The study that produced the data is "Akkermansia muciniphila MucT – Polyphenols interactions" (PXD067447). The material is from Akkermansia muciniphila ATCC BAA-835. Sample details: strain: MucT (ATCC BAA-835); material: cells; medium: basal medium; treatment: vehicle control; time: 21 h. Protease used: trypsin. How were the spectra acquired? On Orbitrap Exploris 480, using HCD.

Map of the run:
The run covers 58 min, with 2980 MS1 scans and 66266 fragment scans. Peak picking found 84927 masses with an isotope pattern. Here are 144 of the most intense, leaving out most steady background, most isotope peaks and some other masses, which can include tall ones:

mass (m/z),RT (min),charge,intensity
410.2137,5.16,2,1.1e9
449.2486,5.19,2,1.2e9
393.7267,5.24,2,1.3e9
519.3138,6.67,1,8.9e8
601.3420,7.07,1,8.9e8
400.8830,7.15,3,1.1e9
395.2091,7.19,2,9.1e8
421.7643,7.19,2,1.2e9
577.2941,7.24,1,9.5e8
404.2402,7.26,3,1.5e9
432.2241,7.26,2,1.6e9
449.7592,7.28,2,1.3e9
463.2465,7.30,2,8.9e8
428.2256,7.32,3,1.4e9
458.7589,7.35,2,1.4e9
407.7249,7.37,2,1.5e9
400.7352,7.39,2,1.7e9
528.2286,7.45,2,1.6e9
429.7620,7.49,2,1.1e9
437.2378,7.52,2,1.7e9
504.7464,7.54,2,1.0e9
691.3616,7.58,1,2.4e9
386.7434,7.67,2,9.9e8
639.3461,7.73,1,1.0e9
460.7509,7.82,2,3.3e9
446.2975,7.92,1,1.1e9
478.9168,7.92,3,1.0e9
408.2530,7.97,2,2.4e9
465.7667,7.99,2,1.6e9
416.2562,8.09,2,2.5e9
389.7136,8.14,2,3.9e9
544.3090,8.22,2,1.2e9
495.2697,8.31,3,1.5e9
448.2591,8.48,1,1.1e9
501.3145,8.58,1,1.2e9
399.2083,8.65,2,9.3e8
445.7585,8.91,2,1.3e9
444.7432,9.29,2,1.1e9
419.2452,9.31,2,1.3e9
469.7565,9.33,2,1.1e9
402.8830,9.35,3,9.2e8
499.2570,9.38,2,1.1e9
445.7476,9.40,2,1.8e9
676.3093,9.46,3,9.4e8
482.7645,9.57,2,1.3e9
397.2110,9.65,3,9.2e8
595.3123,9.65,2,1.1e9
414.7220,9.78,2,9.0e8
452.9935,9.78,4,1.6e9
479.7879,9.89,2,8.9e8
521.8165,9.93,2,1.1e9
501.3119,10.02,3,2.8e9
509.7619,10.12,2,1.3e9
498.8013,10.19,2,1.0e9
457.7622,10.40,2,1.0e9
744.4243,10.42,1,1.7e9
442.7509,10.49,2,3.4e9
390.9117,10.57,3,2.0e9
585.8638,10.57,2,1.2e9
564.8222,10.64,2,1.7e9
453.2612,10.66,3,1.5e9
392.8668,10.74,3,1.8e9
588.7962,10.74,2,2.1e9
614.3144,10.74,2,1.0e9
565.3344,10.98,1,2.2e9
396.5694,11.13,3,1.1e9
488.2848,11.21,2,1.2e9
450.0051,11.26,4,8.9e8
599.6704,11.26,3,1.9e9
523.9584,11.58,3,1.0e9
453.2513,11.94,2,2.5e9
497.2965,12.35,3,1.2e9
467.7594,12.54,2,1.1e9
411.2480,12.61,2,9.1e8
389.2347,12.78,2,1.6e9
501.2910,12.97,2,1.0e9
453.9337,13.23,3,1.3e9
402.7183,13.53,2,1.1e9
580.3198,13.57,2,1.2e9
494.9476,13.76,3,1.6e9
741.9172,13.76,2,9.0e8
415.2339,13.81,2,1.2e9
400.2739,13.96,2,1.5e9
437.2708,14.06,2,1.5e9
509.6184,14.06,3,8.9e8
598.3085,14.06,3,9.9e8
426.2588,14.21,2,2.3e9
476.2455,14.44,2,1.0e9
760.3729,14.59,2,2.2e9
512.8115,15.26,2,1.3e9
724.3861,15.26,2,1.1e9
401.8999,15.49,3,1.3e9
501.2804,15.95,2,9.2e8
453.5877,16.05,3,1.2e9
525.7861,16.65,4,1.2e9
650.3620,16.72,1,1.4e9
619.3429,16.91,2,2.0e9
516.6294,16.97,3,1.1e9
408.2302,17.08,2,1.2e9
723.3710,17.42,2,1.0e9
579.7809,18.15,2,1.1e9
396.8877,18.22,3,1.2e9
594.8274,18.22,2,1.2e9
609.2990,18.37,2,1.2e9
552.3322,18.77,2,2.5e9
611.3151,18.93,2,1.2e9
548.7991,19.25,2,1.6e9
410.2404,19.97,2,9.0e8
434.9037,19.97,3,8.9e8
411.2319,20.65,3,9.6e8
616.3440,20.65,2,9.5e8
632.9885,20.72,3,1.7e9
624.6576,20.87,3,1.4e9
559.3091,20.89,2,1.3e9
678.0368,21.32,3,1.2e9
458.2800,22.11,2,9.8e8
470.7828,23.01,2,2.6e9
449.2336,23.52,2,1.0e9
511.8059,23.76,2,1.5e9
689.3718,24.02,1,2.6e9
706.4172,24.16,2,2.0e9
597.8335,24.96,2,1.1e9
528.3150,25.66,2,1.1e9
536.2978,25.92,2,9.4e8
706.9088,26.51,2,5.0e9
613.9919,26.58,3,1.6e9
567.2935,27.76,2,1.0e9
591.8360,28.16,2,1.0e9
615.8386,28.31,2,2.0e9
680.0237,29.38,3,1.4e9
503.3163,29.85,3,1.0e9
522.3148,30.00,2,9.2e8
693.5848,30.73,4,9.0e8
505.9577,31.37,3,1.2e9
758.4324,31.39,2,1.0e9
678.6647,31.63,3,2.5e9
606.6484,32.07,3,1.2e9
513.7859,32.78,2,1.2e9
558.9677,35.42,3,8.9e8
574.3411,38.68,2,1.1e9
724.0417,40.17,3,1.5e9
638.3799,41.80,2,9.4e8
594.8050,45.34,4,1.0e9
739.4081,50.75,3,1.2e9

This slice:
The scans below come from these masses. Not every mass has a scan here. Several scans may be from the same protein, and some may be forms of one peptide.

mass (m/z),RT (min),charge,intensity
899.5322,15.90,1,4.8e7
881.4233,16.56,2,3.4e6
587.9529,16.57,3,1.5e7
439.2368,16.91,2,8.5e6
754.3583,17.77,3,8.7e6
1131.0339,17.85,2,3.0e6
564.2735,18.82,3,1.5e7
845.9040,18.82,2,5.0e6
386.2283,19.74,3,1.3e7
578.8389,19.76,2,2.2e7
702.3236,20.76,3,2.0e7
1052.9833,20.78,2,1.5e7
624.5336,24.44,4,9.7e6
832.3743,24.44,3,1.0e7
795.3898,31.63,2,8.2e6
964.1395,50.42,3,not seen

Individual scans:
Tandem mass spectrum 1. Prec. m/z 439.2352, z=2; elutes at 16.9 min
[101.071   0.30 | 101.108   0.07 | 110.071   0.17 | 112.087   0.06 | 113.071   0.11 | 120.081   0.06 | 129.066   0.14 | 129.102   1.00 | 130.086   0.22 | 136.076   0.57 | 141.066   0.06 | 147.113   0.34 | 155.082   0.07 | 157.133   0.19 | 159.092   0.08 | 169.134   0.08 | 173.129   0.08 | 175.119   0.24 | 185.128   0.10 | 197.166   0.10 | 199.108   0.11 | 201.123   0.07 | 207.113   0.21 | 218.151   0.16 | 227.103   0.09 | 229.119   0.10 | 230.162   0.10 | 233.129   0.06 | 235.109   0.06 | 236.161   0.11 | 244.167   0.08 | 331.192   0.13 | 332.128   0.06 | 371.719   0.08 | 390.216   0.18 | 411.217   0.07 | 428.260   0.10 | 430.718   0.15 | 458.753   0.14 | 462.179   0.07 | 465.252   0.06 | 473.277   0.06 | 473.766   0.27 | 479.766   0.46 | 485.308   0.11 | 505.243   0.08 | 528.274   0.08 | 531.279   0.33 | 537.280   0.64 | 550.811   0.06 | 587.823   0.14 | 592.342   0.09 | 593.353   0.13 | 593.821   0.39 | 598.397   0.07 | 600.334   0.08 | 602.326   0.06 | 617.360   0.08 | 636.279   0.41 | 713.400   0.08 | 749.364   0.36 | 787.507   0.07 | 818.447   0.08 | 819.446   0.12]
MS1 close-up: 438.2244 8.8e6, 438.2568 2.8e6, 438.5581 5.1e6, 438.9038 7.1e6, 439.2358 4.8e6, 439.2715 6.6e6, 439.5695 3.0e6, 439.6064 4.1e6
Matches:
- KIMDGWK | almost certain
Identified fragments: 101.108 [a1]; 129.102 [y1-H2O]; 130.086 [y1-NH3]; 147.113 [y1]; 159.092 [W immonium]; 390.216 [y3]; 430.718 [precursor-NH3^2]; 505.243 [y4]; 636.279 [y5]; 749.364 [y6]

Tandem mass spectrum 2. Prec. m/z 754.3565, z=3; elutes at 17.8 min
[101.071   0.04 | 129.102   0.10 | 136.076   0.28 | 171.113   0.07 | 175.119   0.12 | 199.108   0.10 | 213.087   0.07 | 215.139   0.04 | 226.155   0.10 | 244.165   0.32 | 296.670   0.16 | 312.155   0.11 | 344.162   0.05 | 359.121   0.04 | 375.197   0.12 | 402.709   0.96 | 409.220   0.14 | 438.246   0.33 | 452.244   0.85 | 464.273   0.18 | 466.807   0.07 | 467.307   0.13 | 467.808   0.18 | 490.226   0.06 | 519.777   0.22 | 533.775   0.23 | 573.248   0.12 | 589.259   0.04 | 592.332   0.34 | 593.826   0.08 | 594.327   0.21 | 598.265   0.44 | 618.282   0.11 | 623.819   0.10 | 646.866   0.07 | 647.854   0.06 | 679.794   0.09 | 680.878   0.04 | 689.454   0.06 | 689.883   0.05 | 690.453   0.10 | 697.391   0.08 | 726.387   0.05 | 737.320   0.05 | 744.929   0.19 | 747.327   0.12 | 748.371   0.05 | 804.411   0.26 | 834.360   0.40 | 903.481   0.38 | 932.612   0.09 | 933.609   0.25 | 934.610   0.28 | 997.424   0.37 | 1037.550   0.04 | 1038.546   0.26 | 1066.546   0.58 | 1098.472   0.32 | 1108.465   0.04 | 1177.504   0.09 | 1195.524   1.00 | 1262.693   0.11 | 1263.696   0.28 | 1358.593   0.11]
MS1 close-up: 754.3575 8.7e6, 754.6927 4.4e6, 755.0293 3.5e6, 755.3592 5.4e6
Matches:
- RGIHQPDVYPTYSEQDAER | almost certain
Identified fragments: 101.071 [Q immonium]; 136.076 [Y immonium]; 171.113 [internal GI]; 175.119 [y1]; 199.108 [internal PT]; 213.087 [internal PD]; 296.670 [b5^2]; 312.155 [internal PDV]; 375.197 [y3]; 402.709 [b7^2]; 452.244 [b8^2]; 464.273 [b4]; 490.226 [y4]; 533.775 [b9^2]; 589.259 [y10-H2O^2]; 592.332 [b5]; 598.265 [y10^2]; 618.282 [y5]; 623.819 [b11-H2O^2]; 679.794 [y11^2]; 747.327 [y6]; 804.411 [b7]; 834.360 [y7]; 903.481 [b8]; 997.424 [y8]; 1038.546 [a9]; 1066.546 [b9]; 1098.472 [y9]; 1177.504 [y10-H2O]; 1195.524 [y10]; 1358.593 [y11]

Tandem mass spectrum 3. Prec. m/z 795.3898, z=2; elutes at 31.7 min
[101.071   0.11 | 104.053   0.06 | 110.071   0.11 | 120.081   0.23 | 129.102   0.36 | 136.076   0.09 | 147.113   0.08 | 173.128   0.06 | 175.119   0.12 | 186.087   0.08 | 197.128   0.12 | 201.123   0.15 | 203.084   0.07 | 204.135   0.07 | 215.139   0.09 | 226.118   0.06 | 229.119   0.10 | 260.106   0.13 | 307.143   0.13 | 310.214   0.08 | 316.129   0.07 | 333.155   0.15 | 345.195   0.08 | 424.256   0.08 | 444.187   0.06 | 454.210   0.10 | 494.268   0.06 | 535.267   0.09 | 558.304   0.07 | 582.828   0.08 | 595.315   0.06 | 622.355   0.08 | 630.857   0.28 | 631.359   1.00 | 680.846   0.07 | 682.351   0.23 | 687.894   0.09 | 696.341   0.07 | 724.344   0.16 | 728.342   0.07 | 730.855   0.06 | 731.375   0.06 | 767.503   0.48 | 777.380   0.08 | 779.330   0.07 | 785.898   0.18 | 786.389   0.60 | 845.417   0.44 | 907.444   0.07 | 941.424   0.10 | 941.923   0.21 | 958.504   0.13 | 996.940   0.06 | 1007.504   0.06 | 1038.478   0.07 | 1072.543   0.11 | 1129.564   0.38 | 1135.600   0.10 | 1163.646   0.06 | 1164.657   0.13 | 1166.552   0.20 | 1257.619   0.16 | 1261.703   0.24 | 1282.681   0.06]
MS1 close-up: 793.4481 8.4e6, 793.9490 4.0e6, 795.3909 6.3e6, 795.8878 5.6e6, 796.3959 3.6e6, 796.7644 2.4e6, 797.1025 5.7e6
Matches:
- QGFQGNIYSTFATR | almost certain
Identified fragments: 101.071 [a1]; 120.081 [F immonium]; 136.076 [Y immonium]; 175.119 [y1]; 186.087 [b2]; 316.129 [b3-NH3]; 333.155 [b3]; 444.187 [b4-NH3]; 494.268 [y4]; 595.315 [y5]; 682.351 [y6]; 728.342 [b7-NH3]; 786.389 [precursor-H2O^2]; 845.417 [y7]; 958.504 [y8]; 1072.543 [y9]; 1129.564 [y10]; 1257.619 [y11]

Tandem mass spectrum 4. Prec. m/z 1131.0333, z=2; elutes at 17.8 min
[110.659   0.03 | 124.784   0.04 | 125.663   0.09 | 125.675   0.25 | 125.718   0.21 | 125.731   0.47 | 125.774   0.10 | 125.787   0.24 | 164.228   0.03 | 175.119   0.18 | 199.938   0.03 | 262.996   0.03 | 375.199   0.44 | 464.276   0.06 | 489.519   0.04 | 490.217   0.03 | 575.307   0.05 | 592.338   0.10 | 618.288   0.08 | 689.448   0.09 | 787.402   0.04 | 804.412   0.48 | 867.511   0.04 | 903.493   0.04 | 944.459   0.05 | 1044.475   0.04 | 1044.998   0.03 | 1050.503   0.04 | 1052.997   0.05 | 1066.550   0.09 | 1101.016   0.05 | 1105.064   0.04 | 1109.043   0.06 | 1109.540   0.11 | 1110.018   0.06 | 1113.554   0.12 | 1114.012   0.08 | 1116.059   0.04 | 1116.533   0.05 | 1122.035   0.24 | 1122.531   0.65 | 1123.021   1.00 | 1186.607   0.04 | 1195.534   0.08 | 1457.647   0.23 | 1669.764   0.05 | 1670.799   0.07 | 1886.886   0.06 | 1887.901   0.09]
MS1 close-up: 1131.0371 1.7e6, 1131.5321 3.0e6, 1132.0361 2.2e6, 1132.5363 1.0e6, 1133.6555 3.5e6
Same neutral mass as scan 2, at another charge and at about the same time. Shared peaks include scan 2's b7, b8, b9, y1, y3, y4, y5 and y10.
Matches:
- RGIHQPDVYPTYSEQDAER | almost certain
Identified fragments: 175.119 [y1]; 375.199 [y3]; 464.276 [b4]; 490.217 [y4]; 575.307 [b5-NH3]; 592.338 [b5]; 618.288 [y5]; 787.402 [b7-NH3]; 804.412 [b7]; 903.493 [b8]; 1044.475 [y18-NH3^2]; 1052.997 [y18^2]; 1066.550 [b9]; 1122.035 [precursor-H2O^2]; 1122.531 [precursor-NH3^2]; 1195.534 [y10]; 1457.647 [y12]; 1669.764 [y14]; 1886.886 [b16]; 1887.901 [b16 13C]

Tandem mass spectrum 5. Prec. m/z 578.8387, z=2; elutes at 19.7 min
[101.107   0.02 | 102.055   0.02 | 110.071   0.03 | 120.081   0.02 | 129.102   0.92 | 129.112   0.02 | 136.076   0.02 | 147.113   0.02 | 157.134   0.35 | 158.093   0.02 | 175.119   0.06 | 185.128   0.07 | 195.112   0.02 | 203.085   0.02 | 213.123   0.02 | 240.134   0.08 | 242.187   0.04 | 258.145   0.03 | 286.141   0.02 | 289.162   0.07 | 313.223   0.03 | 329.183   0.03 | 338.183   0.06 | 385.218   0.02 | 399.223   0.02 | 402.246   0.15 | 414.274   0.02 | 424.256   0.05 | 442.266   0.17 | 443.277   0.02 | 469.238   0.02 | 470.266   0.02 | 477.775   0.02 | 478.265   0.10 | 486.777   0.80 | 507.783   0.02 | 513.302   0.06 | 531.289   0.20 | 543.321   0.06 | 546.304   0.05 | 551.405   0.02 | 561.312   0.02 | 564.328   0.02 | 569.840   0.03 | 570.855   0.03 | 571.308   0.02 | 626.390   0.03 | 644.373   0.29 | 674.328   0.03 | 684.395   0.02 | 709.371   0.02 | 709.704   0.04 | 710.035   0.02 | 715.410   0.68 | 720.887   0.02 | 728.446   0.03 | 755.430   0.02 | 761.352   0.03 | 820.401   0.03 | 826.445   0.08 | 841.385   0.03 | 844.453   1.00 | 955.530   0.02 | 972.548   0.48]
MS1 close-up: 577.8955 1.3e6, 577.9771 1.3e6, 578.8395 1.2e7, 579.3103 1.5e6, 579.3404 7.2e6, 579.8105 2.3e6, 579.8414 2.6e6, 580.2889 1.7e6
Matches:
- AIKEALELGGR | almost certain
Identified fragments: 101.107 [K immonium]; 102.055 [E immonium]; 157.134 [a2]; 158.093 [y1-NH3]; 175.119 [y1]; 185.128 [b2]; 240.134 [internal KE-H2O]; 242.187 [internal IK]; 258.145 [internal KE]; 289.162 [y3]; 313.223 [b3]; 329.183 [internal KEA]; 385.218 [y4-NH3]; 402.246 [y4]; 414.274 [a4]; 424.256 [b4-H2O]; 442.266 [b4]; 477.775 [y9-H2O^2]; 478.265 [y9-NH3^2]; 486.777 [y9^2]; 513.302 [b5]; 531.289 [y5]; 543.321 [y10^2]; 626.390 [b6]; 644.373 [y6]; 715.410 [y7]; 755.430 [b7]; 826.445 [y8-H2O]; 844.453 [y8]; 955.530 [y9-NH3]; 972.548 [y9]

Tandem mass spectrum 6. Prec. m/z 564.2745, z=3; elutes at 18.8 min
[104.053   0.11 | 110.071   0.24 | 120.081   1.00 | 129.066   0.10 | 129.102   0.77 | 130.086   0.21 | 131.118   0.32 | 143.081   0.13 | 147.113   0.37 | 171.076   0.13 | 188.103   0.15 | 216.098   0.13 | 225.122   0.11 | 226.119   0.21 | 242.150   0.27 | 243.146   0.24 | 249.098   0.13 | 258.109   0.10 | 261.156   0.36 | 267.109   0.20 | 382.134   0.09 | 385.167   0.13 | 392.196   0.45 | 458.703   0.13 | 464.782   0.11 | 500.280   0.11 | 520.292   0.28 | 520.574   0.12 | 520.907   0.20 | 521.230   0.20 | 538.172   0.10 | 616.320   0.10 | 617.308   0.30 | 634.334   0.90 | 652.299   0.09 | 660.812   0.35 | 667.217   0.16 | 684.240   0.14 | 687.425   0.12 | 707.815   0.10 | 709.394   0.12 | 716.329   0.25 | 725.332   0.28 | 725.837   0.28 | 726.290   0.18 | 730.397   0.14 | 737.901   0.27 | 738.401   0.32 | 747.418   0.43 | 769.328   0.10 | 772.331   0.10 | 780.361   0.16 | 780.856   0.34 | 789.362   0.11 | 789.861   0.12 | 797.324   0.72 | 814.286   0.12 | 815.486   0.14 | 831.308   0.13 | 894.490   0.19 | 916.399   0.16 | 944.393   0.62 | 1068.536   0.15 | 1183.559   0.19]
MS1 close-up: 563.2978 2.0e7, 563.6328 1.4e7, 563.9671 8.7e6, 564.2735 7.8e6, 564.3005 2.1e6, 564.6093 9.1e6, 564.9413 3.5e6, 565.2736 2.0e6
Matches:
- IQEHDCAFINKMNK | almost certain
Identified fragments: 104.053 [M immonium]; 110.071 [H immonium]; 120.081 [F immonium]; 129.102 [y1-H2O]; 130.086 [y1-NH3]; 147.113 [y1]; 225.122 [b2-NH3]; 242.150 [b2]; 243.146 [y2-H2O]; 249.098 [internal EH-H2O]; 258.109 [internal QE]; 261.156 [y2]; 267.109 [internal EH]; 382.134 [internal EHD]; 392.196 [y3]; 520.292 [y4]; 617.308 [y5-NH3]; 634.334 [y5]; 652.299 [y11-NH3^2]; 660.812 [y11^2]; 716.329 [y12-H2O^2]; 725.332 [y12^2]; 725.837 [y12^2 13C]; 726.290 [b6]; 730.397 [y6-NH3]; 747.418 [y6]; 769.328 [a7]; 780.361 [y13-H2O^2]; 780.856 [y13-NH3^2]; 789.362 [y13^2]; 789.861 [y13^2 13C]; 797.324 [b7]; 894.490 [y7]; 916.399 [a8]; 944.393 [b8]; 1068.536 [y9]; 1183.559 [y10]

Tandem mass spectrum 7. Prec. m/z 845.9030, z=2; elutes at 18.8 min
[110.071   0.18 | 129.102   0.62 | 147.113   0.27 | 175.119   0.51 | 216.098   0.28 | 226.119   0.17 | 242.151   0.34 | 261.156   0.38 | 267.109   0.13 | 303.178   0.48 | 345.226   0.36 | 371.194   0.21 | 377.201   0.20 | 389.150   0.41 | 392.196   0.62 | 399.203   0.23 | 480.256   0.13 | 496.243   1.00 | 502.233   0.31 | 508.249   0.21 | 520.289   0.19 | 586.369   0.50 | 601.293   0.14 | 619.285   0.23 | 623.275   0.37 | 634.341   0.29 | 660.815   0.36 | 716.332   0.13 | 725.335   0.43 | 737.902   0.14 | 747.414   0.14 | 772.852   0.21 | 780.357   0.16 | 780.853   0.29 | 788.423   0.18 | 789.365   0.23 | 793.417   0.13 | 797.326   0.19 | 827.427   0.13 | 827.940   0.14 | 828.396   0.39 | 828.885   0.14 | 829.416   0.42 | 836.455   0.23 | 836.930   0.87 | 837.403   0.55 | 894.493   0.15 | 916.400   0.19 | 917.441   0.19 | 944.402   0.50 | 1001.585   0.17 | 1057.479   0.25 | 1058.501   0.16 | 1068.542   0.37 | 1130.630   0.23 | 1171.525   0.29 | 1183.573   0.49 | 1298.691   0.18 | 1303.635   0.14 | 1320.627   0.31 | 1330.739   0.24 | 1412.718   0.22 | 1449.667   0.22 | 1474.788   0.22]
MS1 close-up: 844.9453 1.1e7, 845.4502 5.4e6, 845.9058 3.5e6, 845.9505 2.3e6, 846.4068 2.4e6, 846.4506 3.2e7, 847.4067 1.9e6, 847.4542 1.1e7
The same neutral mass as scan 6, in a different charge state and at about the same time. Shared peaks include scan 6's y5, y6, y7, y9, y10, y11^2, y12^2 and y13^2.
Matches:
- IQEHDCAFINKMNK | highly likely
Identified fragments: 110.071 [H immonium]; 129.102 [y1-H2O]; 147.113 [y1]; 242.151 [b2]; 261.156 [y2]; 267.109 [internal EH]; 371.194 [b3]; 392.196 [y3]; 480.256 [a4]; 508.249 [b4]; 520.289 [y4]; 623.275 [b5]; 634.341 [y5]; 660.815 [y11^2]; 716.332 [y12-H2O^2]; 725.335 [y12^2]; 747.414 [y6]; 772.852 [b13^2]; 780.357 [y13-H2O^2]; 780.853 [y13-NH3^2]; 789.365 [y13^2]; 797.326 [b7]; 837.403 [precursor-NH3^2]; 894.493 [y7]; 916.400 [a8]; 944.402 [b8]; 1057.479 [b9]; 1068.542 [y9]; 1171.525 [b10]; 1183.573 [y10]; 1320.627 [y11]; 1449.667 [y12]

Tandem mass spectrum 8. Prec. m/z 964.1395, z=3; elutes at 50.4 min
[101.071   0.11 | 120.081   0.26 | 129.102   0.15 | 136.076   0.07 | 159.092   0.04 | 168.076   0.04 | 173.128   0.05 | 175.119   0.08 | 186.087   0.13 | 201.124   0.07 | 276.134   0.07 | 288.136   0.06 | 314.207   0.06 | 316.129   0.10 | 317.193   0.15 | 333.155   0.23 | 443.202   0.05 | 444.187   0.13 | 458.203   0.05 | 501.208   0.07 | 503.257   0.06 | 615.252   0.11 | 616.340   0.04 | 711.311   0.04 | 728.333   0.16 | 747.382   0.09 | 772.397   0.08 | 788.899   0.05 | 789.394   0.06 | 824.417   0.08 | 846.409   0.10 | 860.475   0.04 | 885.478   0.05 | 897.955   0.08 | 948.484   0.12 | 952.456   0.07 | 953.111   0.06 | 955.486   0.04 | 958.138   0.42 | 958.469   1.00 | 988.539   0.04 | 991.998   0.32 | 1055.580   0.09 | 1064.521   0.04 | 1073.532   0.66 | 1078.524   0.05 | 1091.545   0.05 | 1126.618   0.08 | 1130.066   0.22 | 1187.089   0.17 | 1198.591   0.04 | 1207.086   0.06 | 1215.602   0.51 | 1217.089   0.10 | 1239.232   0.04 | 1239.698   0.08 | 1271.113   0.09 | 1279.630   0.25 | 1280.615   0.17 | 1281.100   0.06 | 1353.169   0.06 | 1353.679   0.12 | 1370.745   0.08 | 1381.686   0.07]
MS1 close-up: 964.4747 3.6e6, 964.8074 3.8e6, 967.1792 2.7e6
Against scan 3, the neutral mass is about 1300.63 Da heavier. The peaks in common include scan 3's b2, b3 and y1.
Matches:
- QGFQGNIYSTFATRDLCQLMLADAAR | more likely than not
- QGFQGNIYSTFATRDLCQIMLADAAR | less likely
Identified fragments (best match): 101.071 [a1]; 120.081 [F immonium]; 136.076 [Y immonium]; 168.076 [b2-H2O]; 175.119 [y1]; 186.087 [b2]; 276.134 [internal FQ]; 316.129 [b3-NH3]; 317.193 [y3]; 333.155 [b3]; 443.202 [b4-H2O]; 444.187 [b4-NH3]; 501.208 [b5-NH3]; 503.257 [y5]; 615.252 [b6-NH3]; 616.340 [y6]; 728.333 [b7-NH3]; 747.382 [y7]; 788.899 [y14^2]; 824.417 [y15^2]; 860.475 [y8]; 897.955 [y16^2]; 948.484 [y17^2]; 958.138 [precursor-H2O^3]; 958.469 [precursor-NH3^3]; 988.539 [y9]; 991.998 [y18^2]; 1064.521 [y19-H2O^2]; 1073.532 [y19^2]; 1091.545 [y10]; 1130.066 [y20^2]; 1187.089 [y21^2]; 1207.086 [y22-NH3^2]; 1215.602 [y22^2]; 1271.113 [y23-NH3^2]; 1279.630 [y23^2]; 1353.169 [y24^2]; 1353.679 [y24^2 13C]; 1381.686 [y25^2]
Another precursor seems to contribute: TVLVGPNGAGKSTLLKILAGIIPIDSGQR/3 at m/z 963.57, with 201.124 [b2]; 314.207 [b3]; 772.397 [y7]; 885.478 [y8]; 1055.580 [y10]; 1126.618 [y11]

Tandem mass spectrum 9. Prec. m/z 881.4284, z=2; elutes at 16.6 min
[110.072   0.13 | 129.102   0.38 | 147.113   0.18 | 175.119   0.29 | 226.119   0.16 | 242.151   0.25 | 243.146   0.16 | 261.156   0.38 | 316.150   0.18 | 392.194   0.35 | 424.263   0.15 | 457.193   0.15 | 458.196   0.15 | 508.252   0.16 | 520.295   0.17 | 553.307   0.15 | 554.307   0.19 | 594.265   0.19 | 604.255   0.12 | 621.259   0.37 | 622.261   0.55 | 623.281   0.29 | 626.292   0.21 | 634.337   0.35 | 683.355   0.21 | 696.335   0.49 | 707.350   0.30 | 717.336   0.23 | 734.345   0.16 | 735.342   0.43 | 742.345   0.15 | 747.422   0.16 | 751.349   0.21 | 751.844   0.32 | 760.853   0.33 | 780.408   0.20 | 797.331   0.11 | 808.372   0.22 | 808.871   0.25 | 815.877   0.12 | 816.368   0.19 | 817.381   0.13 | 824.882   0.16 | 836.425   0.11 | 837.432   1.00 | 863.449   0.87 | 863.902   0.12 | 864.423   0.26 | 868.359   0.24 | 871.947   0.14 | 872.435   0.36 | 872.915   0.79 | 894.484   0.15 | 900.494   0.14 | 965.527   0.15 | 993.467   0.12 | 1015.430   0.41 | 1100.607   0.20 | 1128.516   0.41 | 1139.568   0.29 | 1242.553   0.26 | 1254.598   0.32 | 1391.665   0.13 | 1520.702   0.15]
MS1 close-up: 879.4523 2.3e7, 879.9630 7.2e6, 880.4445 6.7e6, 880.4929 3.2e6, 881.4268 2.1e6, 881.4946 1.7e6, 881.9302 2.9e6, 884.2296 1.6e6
Against scan 6, this peptide measures about 71.04 Da heavier. Recurring here: scan 6's b2, y1, y2, y3, y4, y5, y6 and y7. Shifted by that mass: scan 6's b6 to 797.331, b7 to 868.359, b8 to 1015.430, y9 to 1139.568, y10 to 1254.598.
Matches:
- IQEHDC[Propionamide]AFINKMNK | highly likely
Identified fragments: 110.072 [H immonium]; 129.102 [y1-H2O]; 147.113 [y1]; 242.151 [b2]; 243.146 [y2-H2O]; 261.156 [y2]; 392.194 [y3]; 508.252 [b4]; 520.295 [y4]; 623.281 [b5]; 634.337 [y5]; 696.335 [y11^2]; 742.345 [b12-H2O^2]; 747.422 [y6]; 751.349 [b12^2]; 751.844 [y12-H2O^2]; 760.853 [y12^2]; 797.331 [b6]; 808.372 [b13^2]; 808.871 [b13^2 13C]; 815.877 [y13-H2O^2]; 816.368 [y13-NH3^2]; 824.882 [y13^2]; 868.359 [b7]; 872.915 [precursor-NH3^2]; 894.484 [y7]; 965.527 [y8]; 1015.430 [b8]; 1128.516 [b9]; 1139.568 [y9]; 1242.553 [b10]; 1254.598 [y10]; 1391.665 [y11]; 1520.702 [y12]

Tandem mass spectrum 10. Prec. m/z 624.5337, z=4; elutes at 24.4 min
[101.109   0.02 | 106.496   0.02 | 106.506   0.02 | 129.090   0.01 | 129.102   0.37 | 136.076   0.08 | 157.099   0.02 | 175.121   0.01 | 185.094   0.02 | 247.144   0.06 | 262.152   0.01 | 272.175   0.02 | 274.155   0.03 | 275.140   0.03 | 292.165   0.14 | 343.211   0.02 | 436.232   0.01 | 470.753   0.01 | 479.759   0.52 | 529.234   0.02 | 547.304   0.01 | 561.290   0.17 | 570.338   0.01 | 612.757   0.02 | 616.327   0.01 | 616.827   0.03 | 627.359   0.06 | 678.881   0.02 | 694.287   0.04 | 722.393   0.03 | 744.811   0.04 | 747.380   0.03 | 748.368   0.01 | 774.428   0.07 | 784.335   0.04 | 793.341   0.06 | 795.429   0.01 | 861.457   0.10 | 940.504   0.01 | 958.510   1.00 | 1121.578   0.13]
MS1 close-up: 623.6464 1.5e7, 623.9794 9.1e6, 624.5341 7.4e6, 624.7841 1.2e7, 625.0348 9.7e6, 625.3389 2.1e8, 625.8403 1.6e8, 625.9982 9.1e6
Matches:
- GIHQPDVYPTYSEQDAERCMR | highly likely
Identified fragments: 136.076 [Y immonium]; 175.121 [y1]; 436.232 [b4]; 529.234 [y13^3]; 612.757 [y10^2]; 694.287 [y11^2]; 744.811 [y12^2]; 747.380 [b7]; 784.335 [y13-H2O^2]; 793.341 [y13^2]
Another precursor seems to contribute: KYPSFGNLAPR/2 at m/z 625.34, with 272.175 [y2]; 292.165 [b2]; 343.211 [y3]; 570.338 [y5]; 627.359 [y6]; 774.428 [y7]; 861.457 [y8]; 958.510 [y9]; 1121.578 [y10]

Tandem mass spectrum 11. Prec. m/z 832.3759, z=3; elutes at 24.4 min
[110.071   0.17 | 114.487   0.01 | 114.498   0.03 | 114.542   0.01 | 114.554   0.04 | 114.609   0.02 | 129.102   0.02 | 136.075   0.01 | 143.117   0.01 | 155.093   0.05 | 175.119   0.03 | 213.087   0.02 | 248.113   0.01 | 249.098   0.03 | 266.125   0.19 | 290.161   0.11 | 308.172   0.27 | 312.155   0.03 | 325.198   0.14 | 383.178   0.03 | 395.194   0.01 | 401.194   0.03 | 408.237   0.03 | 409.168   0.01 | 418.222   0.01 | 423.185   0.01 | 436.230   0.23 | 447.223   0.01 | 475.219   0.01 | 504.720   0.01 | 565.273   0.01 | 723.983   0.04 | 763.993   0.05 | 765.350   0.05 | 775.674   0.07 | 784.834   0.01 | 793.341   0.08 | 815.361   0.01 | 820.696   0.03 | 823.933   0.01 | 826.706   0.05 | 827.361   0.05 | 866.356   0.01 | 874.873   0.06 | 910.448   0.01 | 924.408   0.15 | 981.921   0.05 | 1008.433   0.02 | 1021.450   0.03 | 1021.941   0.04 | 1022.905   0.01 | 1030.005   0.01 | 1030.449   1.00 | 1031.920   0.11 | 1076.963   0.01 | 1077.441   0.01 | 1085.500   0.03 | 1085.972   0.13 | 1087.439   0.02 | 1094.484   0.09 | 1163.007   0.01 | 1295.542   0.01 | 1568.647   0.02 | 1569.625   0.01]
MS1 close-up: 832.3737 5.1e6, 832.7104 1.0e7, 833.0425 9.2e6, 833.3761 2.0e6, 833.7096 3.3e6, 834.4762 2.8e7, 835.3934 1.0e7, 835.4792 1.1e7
The same neutral mass as scan 10, in a different charge state and at about the same time. Shared peaks include that scan's b4, y1 and y13^2.
Matches:
- GIHQPDVYPTYSEQDAERCMR | almost certain
Identified fragments: 110.071 [H immonium]; 136.075 [Y immonium]; 143.117 [a2]; 175.119 [y1]; 213.087 [internal PD]; 266.125 [internal HQ]; 290.161 [b3-H2O]; 308.172 [b3]; 312.155 [internal PDV]; 383.178 [y6^2]; 408.237 [a4]; 409.168 [y3]; 418.222 [b4-H2O]; 436.230 [b4]; 475.219 [internal PDVY]; 504.720 [y8^2]; 565.273 [y4]; 765.350 [y6]; 775.674 [y19^3]; 784.834 [y13-NH3^2]; 793.341 [y13^2]; 826.706 [precursor-NH3^3]; 866.356 [y14-NH3^2]; 874.873 [y14^2]; 910.448 [b8]; 924.408 [y15^2]; 981.921 [y16^2]; 1008.433 [y8]; 1021.450 [y17-H2O^2]; 1021.941 [y17-NH3^2]; 1030.449 [y17^2]; 1085.972 [y18-NH3^2]; 1094.484 [y18^2]; 1163.007 [y19^2]; 1568.647 [y13-NH3]

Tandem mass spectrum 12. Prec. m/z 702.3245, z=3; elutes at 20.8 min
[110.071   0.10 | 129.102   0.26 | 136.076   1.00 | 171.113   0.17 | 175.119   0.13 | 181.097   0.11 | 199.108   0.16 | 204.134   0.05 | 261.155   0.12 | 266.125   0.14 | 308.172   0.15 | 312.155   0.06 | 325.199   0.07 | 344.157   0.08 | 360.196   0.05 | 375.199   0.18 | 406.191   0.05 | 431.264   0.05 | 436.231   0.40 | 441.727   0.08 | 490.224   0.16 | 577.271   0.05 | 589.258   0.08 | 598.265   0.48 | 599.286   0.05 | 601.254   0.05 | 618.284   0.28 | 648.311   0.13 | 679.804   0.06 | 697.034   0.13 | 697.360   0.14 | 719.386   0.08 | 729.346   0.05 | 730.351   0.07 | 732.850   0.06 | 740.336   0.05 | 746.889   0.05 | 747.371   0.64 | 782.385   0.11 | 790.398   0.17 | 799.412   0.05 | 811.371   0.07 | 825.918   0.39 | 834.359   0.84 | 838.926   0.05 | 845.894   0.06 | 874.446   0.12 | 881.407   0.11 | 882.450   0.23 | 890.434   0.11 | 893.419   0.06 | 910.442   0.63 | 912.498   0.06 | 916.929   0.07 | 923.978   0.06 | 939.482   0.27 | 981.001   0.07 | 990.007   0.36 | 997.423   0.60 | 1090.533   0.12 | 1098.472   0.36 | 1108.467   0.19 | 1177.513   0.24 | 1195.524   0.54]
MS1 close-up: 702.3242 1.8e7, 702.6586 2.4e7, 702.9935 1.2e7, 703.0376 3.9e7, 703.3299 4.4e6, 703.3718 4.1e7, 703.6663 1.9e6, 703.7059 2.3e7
Against scan 2, the neutral mass is about 156.10 Da lighter. Recurring here: scan 2's y3, y4, y5, y7, y8, y9, y10 and y10^2. Shifted by that mass: scan 2's b4 to 308.172 (b3 here), b5 to 436.231 (b4 here), b7 to 648.311 (b6 here), b9 to 910.442 (b8 here).
Matches:
- GIHQPDVYPTYSEQDAER | almost certain
Identified fragments: 110.071 [H immonium]; 136.076 [Y immonium]; 171.113 [b2]; 175.119 [y1]; 181.097 [internal PT-H2O]; 199.108 [internal PT]; 266.125 [internal HQ]; 308.172 [b3]; 312.155 [internal PDV]; 375.199 [y3]; 436.231 [b4]; 490.224 [y4]; 589.258 [y10-H2O^2]; 598.265 [y10^2]; 601.254 [y5-NH3]; 618.284 [y5]; 648.311 [b6]; 730.351 [b7-NH3]; 834.359 [y7]; 882.450 [a8]; 893.419 [b8-NH3]; 910.442 [b8]; 997.423 [y8]; 1090.533 [b10-H2O]; 1098.472 [y9]; 1177.513 [y10-H2O]; 1195.524 [y10]

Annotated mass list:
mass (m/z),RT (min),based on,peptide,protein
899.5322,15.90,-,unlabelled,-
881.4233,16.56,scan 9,IQEHDC[Propionamide]AFINKMNK,Beta-lactamase domain protein (B2UMD2)
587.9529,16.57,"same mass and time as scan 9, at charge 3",IQEHDC[Propionamide]AFINKMNK,Beta-lactamase domain protein (B2UMD2)
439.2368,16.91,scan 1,KIMDGWK,Beta-lactamase domain protein (B2UMD2)
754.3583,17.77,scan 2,RGIHQPDVYPTYSEQDAER,Beta-lactamase domain protein (B2UMD2)
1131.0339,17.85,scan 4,RGIHQPDVYPTYSEQDAER,Beta-lactamase domain protein (B2UMD2)
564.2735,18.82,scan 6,IQEHDCAFINKMNK,Beta-lactamase domain protein (B2UMD2)
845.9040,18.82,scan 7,IQEHDCAFINKMNK,Beta-lactamase domain protein (B2UMD2)
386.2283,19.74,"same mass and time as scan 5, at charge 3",AIKEALELGGR,Beta-lactamase domain protein (B2UMD2)
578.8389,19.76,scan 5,AIKEALELGGR,Beta-lactamase domain protein (B2UMD2)
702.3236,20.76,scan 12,GIHQPDVYPTYSEQDAER,Beta-lactamase domain protein (B2UMD2)
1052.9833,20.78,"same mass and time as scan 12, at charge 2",GIHQPDVYPTYSEQDAER,Beta-lactamase domain protein (B2UMD2)
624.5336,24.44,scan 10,GIHQPDVYPTYSEQDAERCMR,Beta-lactamase domain protein (B2UMD2)
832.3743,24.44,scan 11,GIHQPDVYPTYSEQDAERCMR,Beta-lactamase domain protein (B2UMD2)
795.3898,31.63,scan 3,QGFQGNIYSTFATR,Beta-lactamase domain protein (B2UMD2)
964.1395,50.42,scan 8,QGFQGNIYSTFATRDLCQLMLADAAR (I or L uncertain),Beta-lactamase domain protein (B2UMD2)

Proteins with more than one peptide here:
- Scans 1, 2, 3, 4, 5, 6, 7, 8, 9, 10, 11 and 12: 8 peptides of Beta-lactamase domain protein (Amuc_0238, B2UMD2). These scans cover residues 77-116, 118-139, 237-247 and 382-388 of its 468 residues.